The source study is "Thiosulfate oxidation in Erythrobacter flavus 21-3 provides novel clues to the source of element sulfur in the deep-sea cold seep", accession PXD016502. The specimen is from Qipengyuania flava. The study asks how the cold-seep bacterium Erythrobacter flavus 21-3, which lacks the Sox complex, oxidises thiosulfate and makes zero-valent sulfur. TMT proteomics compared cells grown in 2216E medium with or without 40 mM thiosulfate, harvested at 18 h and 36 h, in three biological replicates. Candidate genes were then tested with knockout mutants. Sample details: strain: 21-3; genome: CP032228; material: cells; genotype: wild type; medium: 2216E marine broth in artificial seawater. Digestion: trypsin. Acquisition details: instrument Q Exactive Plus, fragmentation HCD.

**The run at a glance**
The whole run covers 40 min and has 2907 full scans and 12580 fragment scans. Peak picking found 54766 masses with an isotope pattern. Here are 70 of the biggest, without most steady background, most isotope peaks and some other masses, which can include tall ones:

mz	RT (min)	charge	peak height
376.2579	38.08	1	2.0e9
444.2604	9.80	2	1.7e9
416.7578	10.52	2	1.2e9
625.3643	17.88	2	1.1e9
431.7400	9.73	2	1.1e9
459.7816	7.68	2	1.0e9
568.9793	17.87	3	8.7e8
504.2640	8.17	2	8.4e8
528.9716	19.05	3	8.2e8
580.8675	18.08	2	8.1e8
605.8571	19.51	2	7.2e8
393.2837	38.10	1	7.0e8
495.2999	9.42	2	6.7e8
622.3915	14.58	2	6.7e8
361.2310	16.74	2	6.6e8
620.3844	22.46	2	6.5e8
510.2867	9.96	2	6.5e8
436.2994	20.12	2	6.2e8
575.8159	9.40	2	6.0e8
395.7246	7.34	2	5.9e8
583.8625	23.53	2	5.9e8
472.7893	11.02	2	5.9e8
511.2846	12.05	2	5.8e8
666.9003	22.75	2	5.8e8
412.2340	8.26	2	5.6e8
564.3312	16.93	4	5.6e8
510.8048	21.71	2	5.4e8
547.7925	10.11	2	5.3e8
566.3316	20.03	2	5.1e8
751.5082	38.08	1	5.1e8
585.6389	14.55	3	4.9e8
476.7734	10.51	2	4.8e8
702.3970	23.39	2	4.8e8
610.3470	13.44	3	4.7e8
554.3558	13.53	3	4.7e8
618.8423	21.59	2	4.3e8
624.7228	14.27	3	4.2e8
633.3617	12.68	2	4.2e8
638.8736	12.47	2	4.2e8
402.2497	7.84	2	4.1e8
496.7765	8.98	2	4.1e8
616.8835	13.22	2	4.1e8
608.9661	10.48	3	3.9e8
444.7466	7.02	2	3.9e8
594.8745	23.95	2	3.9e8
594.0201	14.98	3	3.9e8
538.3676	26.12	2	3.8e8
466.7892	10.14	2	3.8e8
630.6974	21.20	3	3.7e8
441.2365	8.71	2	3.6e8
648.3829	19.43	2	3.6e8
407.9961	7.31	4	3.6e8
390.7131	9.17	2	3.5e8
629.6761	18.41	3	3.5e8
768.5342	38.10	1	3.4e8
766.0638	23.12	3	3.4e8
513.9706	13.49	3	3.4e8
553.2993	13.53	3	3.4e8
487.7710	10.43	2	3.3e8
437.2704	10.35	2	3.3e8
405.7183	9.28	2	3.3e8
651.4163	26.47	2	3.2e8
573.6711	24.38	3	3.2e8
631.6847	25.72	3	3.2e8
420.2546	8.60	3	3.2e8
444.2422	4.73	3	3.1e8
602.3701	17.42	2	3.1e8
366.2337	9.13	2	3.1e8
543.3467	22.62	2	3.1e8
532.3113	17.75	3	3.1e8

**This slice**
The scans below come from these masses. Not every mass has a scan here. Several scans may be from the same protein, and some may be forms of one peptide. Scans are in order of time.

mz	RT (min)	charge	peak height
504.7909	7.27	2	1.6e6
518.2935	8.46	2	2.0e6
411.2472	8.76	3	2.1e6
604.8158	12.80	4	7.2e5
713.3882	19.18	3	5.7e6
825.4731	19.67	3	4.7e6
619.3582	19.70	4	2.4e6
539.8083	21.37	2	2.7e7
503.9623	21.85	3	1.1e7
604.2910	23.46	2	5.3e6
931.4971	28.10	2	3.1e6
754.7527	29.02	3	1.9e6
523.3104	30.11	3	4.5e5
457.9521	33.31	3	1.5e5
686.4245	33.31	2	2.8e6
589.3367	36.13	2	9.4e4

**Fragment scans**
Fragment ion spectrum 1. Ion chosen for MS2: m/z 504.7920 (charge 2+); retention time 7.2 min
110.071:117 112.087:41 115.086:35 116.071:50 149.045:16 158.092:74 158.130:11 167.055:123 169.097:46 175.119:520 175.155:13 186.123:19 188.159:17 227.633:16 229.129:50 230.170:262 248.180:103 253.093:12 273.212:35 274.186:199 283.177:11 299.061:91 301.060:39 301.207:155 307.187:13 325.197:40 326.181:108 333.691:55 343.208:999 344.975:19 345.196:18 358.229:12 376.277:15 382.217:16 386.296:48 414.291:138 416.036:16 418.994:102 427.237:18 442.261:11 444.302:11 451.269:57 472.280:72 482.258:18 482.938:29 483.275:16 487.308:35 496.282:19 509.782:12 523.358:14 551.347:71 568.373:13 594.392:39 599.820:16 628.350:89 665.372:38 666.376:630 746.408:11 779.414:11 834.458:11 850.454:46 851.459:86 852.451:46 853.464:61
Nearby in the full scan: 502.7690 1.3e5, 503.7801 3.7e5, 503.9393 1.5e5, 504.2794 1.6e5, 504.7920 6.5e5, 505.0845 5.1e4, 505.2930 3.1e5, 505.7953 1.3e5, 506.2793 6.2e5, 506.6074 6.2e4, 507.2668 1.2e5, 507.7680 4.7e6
Best hit: [TMT6plex]-ALHDPAR (high)
Interpreted peaks:
175.119 y(1)+
343.208 y(3)+
301.207 b(1)+
414.291 b(2)+
551.347 b(3)+
666.376 b(4)+
333.691 b(4)++
382.217 b(5)++
834.458 b(6)+
158.092 y(1)-NH3+
229.129 y(2)-NH3+
325.197 y(3)-H2O+
326.181 y(3)-NH3+
273.212 a(1)+
386.296 a(2)+
523.358 a(3)+
496.282 precursor-NH3++
169.097 internal PA
253.093 internal HD
110.071 H immonium
112.087 R-NH3 immonium
230.170 tag ion

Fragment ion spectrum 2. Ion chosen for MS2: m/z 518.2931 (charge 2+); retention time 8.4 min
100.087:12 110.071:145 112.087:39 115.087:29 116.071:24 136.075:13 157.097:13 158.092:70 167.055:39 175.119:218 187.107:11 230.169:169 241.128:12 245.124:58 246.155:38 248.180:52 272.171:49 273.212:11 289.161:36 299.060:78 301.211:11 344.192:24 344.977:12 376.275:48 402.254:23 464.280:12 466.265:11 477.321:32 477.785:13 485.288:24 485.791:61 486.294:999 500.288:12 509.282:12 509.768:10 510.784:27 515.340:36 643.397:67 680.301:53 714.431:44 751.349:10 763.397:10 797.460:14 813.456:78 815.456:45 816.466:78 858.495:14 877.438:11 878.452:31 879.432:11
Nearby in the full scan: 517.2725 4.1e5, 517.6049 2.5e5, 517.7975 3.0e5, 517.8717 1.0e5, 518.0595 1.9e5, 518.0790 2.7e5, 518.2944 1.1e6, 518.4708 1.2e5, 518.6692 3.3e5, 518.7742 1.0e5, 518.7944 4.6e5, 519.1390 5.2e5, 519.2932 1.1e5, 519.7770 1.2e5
Best hit: [TMT6plex]-ATLQAM[Oxidation]R (fairly high)
Interpreted peaks:
175.119 y(1)+
301.211 b(1)+
402.254 b(2)+
515.340 b(3)+
643.397 b(4)+
714.431 b(5)+
158.092 y(1)-NH3+
273.212 a(1)+
486.294 precursor-CH4SO++
509.282 precursor-H2O++
112.087 R-NH3 immonium
230.169 tag ion

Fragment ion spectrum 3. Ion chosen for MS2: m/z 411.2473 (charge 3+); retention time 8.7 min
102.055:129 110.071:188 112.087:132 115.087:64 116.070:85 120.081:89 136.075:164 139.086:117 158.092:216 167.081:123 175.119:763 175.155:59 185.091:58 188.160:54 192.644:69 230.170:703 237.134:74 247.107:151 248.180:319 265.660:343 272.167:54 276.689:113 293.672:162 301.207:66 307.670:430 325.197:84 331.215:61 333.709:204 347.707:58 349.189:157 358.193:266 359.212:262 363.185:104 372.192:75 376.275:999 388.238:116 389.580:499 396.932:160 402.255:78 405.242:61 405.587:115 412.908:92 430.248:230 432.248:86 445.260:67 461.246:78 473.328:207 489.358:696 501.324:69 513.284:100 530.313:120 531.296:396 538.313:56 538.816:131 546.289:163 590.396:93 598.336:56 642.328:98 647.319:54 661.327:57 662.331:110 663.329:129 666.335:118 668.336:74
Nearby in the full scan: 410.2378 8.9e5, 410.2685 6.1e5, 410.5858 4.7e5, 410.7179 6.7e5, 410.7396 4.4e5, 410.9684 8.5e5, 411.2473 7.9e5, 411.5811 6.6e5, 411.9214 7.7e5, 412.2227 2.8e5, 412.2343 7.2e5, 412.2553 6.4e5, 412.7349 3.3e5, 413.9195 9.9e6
Best hit: [TMT6plex]-EPASELK[TMT6plex] (very low)
Interpreted peaks:
376.275 y(1)+
489.358 y(2)+
359.212 b(1)+
331.215 a(1)+
405.242 precursor-H2O+++
102.055 E immonium
230.170 tag ion

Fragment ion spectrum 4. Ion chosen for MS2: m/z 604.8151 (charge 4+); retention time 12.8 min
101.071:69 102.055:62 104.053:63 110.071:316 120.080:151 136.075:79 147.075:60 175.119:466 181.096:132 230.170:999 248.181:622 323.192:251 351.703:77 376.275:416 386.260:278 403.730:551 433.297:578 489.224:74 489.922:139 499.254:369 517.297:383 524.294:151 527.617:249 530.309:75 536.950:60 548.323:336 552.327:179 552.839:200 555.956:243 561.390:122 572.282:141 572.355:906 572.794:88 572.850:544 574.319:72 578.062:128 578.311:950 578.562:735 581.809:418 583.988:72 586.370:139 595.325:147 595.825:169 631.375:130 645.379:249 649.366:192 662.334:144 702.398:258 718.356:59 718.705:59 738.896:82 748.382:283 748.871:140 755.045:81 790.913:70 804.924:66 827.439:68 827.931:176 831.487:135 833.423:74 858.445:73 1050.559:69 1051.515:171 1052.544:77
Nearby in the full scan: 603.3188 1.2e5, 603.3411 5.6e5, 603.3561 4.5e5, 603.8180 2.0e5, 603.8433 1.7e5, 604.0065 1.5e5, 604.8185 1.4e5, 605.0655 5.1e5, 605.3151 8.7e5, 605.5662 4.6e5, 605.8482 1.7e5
Best hit: no peptide assigned

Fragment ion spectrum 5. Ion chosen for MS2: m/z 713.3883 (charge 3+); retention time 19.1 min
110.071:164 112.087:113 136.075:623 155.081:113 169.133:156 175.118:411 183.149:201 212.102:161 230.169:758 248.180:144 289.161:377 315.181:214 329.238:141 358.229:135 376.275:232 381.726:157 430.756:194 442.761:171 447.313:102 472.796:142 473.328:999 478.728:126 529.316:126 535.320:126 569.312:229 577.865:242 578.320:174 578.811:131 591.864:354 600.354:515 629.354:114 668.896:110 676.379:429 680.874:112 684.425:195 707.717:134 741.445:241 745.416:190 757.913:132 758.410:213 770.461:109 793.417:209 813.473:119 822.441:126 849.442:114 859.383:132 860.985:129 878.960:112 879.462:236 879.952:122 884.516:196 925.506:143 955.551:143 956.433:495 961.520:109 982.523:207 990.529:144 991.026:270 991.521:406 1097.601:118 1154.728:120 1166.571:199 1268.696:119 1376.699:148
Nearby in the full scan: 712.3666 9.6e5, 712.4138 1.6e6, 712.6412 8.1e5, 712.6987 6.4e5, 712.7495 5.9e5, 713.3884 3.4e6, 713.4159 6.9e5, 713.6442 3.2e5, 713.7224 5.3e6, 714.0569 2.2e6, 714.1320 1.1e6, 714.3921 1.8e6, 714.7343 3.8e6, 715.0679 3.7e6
Best hit: [TMT6plex]-QFTRPIPLPGPTGEENR (high)
Interpreted peaks:
175.118 y(1)+
289.161 y(2)+
859.383 y(8)+
956.433 y(9)+
478.728 y(9)++
1166.571 y(11)+
1376.699 y(13)+
358.229 b(1)+
381.726 b(4)++
535.320 b(7)++
591.864 b(8)++
668.896 b(10)++
860.985 b(14)++
925.506 b(15)++
982.523 b(16)++
757.913 y(14)-H2O++
758.410 y(14)-NH3++
745.416 b(4)-NH3+
955.551 b(6)-NH3+
707.717 precursor-NH3+++
112.087 R-NH3 immonium
230.169 tag ion

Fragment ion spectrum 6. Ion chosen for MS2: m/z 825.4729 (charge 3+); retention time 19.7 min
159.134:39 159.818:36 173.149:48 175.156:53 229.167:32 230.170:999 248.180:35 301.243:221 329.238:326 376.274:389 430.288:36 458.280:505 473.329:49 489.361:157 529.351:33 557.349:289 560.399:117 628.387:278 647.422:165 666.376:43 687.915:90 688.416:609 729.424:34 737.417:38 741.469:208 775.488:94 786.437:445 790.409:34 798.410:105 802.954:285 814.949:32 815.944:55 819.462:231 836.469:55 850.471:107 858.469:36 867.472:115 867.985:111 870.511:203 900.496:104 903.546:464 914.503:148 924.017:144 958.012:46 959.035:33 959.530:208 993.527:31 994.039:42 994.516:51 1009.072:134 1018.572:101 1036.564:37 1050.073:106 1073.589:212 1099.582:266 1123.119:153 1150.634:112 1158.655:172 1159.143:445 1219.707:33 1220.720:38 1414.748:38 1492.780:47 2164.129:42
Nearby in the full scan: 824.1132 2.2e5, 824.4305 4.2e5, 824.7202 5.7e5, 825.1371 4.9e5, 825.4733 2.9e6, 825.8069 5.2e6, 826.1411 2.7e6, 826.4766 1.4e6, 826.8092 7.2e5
Best hit: [TMT6plex]-VEVAIEGGDK[TMT6plex]DGAQSALK[TMT6plex] (high)
Interpreted peaks:
376.274 y(1)+
489.361 y(2)+
560.399 y(3)+
647.422 y(4)+
775.488 y(5)+
903.546 y(7)+
1018.572 y(8)+
688.416 y(9)++
802.954 y(12)++
867.472 y(13)++
924.017 y(14)++
959.530 y(15)++
1009.072 y(16)++
1073.589 y(17)++
329.238 b(1)+
458.280 b(2)+
557.349 b(3)+
628.387 b(4)+
741.469 b(5)+
870.511 b(6)+
1099.582 b(9)+
786.437 b(11)++
814.949 b(12)++
850.471 b(13)++
914.503 b(14)++
958.012 b(15)++
993.527 b(16)++
1050.073 b(17)++
737.417 y(10)-NH3++
858.469 y(13)-H2O++
301.243 a(1)+
430.288 a(2)+
529.351 a(3)+
819.462 precursor-H2O+++
230.170 tag ion

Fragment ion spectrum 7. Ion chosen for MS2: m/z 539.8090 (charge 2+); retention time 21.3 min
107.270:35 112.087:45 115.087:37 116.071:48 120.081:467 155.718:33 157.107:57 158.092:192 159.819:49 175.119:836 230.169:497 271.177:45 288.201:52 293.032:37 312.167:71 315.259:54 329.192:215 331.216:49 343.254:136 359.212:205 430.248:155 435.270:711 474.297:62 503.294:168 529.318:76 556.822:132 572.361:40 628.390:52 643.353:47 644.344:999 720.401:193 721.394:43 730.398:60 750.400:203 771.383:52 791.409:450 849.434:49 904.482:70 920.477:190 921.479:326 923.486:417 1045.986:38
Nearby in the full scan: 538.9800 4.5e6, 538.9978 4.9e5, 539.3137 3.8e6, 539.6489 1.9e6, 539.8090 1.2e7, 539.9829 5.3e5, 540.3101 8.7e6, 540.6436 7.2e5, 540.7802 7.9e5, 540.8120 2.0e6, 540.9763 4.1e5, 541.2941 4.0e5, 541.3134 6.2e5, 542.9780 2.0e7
Best hit: [TMT6plex]-EAVDFLR (high)
Interpreted peaks:
175.119 y(1)+
288.201 y(2)+
435.270 y(3)+
720.401 y(6)+
359.212 b(1)+
430.248 b(2)+
529.318 b(3)+
644.344 b(4)+
791.409 b(5)+
157.107 y(1)-H2O+
158.092 y(1)-NH3+
271.177 y(2)-NH3+
331.216 a(1)+
112.087 R-NH3 immonium
120.081 F immonium
230.169 tag ion

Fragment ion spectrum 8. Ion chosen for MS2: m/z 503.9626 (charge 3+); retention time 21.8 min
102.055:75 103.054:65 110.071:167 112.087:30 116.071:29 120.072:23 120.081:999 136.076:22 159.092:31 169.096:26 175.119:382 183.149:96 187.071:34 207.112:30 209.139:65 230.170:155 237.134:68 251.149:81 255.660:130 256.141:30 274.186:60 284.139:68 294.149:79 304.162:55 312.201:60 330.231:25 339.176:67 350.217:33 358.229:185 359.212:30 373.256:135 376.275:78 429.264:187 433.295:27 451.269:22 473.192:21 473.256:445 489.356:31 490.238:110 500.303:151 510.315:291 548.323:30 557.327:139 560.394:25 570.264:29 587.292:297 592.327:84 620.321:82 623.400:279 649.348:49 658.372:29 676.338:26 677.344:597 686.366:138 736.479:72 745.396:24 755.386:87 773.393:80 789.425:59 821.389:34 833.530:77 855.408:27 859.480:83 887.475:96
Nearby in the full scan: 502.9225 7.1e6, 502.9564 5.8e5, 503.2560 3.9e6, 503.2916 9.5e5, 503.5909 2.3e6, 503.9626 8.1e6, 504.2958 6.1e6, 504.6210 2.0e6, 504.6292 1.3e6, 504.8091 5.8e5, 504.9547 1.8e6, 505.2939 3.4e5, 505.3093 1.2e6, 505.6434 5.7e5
Best hit: [TMT6plex]-ENFGPILHVVR (high)
Interpreted peaks:
175.119 y(1)+
274.186 y(2)+
373.256 y(3)+
510.315 y(4)+
255.660 y(4)++
623.400 y(5)+
312.201 y(5)++
736.479 y(6)+
833.530 y(7)+
359.212 b(1)+
473.256 b(2)+
620.321 b(3)+
677.344 b(4)+
887.475 b(6)+
592.327 a(3)+
649.348 a(4)+
859.480 a(6)+
209.139 internal HV-CO
237.134 internal HV
251.149 internal LH
350.217 internal LHV
102.055 E immonium
110.071 H immonium
112.087 R-NH3 immonium
120.081 F immonium
230.170 tag ion
Another precursor seems to contribute: [TMT6plex]-QAAGESFPWER, charge 3, m/z 502.92; its peaks: y(2)+ 304.162, b(2)+ 429.264, y(3)+ 490.238, b(3)+ 500.303, y(4)+ 587.292, b(5)+ 686.366, b(6)+ 773.393, y(6)+ 821.389

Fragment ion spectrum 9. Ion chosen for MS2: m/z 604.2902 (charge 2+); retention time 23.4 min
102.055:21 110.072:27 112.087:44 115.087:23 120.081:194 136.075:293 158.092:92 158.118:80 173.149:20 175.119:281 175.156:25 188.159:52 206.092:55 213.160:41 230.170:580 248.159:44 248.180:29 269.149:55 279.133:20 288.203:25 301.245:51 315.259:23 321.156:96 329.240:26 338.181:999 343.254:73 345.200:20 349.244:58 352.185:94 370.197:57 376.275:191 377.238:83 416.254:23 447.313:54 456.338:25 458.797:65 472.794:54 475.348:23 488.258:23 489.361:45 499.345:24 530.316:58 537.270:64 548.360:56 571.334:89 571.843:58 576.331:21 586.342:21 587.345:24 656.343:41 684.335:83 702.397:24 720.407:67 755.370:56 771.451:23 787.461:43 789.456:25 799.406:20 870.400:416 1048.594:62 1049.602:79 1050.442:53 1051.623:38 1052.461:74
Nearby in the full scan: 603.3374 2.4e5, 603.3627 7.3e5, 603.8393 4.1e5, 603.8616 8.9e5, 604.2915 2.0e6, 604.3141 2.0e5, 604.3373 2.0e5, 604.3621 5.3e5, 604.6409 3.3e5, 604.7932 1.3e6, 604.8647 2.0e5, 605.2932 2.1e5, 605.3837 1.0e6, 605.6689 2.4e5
Best hit: [TMT6plex]-FC[Carbamidomethyl]FADYR (high)
Interpreted peaks:
175.119 y(1)+
338.181 y(2)+
377.238 b(1)+
537.270 b(2)+
684.335 b(3)+
755.370 b(4)+
870.400 b(5)+
158.092 y(1)-NH3+
321.156 y(2)-NH3+
349.244 a(1)+
656.343 a(3)+
112.087 R-NH3 immonium
120.081 F immonium
136.075 Y immonium
230.170 tag ion

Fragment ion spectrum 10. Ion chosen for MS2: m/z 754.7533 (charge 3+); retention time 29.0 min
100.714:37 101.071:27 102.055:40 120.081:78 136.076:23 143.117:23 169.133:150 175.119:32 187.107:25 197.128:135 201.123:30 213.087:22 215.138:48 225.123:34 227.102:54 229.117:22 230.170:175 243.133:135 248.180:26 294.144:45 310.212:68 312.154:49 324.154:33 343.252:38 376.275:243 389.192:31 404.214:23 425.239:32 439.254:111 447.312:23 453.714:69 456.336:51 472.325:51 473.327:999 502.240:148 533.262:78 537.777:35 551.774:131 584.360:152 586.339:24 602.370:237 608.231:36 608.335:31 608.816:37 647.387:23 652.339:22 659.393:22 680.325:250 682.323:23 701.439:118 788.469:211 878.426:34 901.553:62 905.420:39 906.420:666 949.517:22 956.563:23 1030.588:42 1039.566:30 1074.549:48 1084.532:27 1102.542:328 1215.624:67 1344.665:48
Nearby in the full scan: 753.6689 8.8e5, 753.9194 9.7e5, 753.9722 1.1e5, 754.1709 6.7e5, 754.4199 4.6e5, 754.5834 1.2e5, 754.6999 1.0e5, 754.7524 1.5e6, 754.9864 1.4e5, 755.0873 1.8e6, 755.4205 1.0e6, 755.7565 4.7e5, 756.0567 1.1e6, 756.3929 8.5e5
Best hit: no peptide assigned

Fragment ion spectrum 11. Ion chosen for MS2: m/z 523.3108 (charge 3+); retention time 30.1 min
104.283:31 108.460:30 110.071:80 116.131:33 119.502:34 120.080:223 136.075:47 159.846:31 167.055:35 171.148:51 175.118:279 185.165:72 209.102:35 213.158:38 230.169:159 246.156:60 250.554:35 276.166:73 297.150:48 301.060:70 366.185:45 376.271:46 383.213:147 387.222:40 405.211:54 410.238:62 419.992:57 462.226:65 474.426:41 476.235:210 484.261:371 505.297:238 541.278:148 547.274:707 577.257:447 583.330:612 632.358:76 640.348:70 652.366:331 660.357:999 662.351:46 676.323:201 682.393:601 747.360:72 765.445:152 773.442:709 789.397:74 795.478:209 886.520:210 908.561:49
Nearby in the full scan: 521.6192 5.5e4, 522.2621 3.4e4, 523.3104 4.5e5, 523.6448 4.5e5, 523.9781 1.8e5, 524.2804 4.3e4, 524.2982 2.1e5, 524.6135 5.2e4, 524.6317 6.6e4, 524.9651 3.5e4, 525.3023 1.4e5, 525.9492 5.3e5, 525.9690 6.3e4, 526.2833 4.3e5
Best hit: [TMT6plex]-MDALLLVVTHAR (high)
Interpreted peaks:
175.118 y(1)+
246.156 y(2)+
383.213 y(3)+
484.261 y(4)+
583.330 y(5)+
682.393 y(6)+
795.478 y(7)+
908.561 y(8)+
476.235 b(2)+
547.274 b(3)+
660.357 b(4)+
773.442 b(5)+
886.520 b(6)+
366.185 y(3)-NH3+
632.358 a(4)+
185.165 internal LV-CO
209.102 internal HA
213.158 internal LV
110.071 H immonium
230.169 tag ion

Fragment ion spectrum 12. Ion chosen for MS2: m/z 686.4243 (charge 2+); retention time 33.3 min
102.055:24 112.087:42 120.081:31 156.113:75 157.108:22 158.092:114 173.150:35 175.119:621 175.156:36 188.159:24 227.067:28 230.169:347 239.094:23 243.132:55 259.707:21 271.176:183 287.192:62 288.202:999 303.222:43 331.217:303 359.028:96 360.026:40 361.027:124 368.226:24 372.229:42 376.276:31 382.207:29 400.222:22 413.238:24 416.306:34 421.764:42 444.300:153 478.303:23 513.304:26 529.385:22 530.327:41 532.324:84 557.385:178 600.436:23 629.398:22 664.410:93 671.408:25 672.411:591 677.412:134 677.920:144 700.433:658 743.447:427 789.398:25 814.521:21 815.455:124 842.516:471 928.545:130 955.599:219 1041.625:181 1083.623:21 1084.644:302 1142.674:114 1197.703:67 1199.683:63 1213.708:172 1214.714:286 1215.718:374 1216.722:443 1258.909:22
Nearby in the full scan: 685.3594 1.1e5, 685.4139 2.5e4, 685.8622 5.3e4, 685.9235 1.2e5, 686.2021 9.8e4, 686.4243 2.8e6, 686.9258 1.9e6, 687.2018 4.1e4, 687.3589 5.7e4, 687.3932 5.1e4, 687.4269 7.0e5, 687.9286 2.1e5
Best hit: [TMT6plex]-TLLDAVLELR (high)
Interpreted peaks:
175.119 y(1)+
288.202 y(2)+
530.327 y(4)+
629.398 y(5)+
700.433 y(6)+
815.455 y(7)+
928.545 y(8)+
1041.625 y(9)+
331.217 b(1)+
444.300 b(2)+
557.385 b(3)+
672.411 b(4)+
743.447 b(5)+
842.516 b(6)+
955.599 b(7)+
1084.644 b(8)+
157.108 y(1)-H2O+
158.092 y(1)-NH3+
271.176 y(2)-NH3+
400.222 y(3)-NH3+
513.304 y(4)-NH3+
303.222 a(1)+
416.306 a(2)+
529.385 a(3)+
814.521 a(6)+
677.412 precursor-H2O++
243.132 internal LE
413.238 internal LLDA
102.055 E immonium
112.087 R-NH3 immonium
230.169 tag ion
677.920 precursor-H2O++ isotope

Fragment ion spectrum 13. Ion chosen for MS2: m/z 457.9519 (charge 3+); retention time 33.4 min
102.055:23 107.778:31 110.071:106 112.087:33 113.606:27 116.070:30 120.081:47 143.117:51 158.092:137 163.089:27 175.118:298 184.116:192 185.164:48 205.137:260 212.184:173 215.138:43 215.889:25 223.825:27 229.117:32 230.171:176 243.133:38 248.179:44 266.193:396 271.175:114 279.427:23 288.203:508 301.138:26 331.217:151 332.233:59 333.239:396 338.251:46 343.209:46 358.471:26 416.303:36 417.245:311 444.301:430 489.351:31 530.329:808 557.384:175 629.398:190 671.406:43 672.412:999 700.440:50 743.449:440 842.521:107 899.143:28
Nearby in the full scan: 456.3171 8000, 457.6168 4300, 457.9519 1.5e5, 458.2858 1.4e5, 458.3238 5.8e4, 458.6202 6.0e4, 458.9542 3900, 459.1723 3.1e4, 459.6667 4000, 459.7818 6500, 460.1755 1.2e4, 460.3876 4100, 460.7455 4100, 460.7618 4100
The same neutral mass as scan 12, in a different charge state and at about the same time. Recurring here: scan 12's b(4)+, b(5)+, b(6)+, y(1)+, y(2)+, y(4)+, y(5)+ and y(6)+.
Best hit: [TMT6plex]-TLLDAVLELR (high)
Interpreted peaks:
175.118 y(1)+
288.203 y(2)+
417.245 y(3)+
530.329 y(4)+
629.398 y(5)+
700.440 y(6)+
331.217 b(1)+
444.301 b(2)+
557.384 b(3)+
672.412 b(4)+
743.449 b(5)+
842.521 b(6)+
158.092 y(1)-NH3+
271.175 y(2)-NH3+
416.303 a(2)+
215.138 internal LE-CO
229.117 internal LD
243.133 internal LE
102.055 E immonium
112.087 R-NH3 immonium
230.171 tag ion

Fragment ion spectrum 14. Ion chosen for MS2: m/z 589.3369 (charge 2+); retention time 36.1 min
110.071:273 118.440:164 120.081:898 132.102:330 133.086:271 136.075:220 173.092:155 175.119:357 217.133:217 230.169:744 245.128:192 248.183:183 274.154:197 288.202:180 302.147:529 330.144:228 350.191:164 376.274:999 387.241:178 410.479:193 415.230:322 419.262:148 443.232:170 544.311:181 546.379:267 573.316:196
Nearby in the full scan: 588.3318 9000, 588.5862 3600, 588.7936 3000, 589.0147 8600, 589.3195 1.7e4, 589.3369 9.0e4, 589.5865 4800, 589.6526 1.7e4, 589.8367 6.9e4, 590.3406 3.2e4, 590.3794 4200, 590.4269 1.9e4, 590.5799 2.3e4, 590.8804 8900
Best hit: unidentified

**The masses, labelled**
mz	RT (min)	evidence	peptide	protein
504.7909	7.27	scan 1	[TMT6plex]-ALHDPAR	putA
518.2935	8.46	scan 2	[TMT6plex]-ATLQAM[Oxidation]R	putA
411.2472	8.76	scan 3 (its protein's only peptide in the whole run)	[TMT6plex]-EPASELK[TMT6plex] (only a guess)	queG, if the peptide is right (rests on one peptide)
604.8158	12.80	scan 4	unlabelled	-
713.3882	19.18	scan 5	[TMT6plex]-QFTRPIPLPGPTGEENR	putA
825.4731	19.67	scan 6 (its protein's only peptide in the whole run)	[TMT6plex]-VEVAIEGGDK[TMT6plex]DGAQSALK[TMT6plex]	rpsT (rests on one peptide)
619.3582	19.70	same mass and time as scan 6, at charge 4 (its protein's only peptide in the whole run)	[TMT6plex]-VEVAIEGGDK[TMT6plex]DGAQSALK[TMT6plex]	rpsT (rests on one peptide)
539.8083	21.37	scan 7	[TMT6plex]-EAVDFLR	putA
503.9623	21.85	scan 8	[TMT6plex]-ENFGPILHVVR	putA
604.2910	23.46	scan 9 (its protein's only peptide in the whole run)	[TMT6plex]-FC[Carbamidomethyl]FADYR	Alpha/beta hydrolase (A0A5P6NBS6) (rests on one peptide)
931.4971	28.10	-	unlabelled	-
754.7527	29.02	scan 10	unlabelled	-
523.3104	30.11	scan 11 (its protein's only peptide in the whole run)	[TMT6plex]-MDALLLVVTHAR	Nucleotidyltransferase family protein (A0A5P6NBU3) (rests on one peptide)
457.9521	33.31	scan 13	[TMT6plex]-TLLDAVLELR	putA
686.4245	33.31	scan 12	[TMT6plex]-TLLDAVLELR	putA
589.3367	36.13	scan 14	unlabelled	-

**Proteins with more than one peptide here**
- Scans 1, 2, 5, 7, 8, 12 and 13: 6 peptides of Bifunctional protein PutA (putA, A0A5P6N9C7, Qipengyuania flava). These scans cover residues 2-8, 166-172, 645-661, 670-686 and 932-942 of its 1045 residues.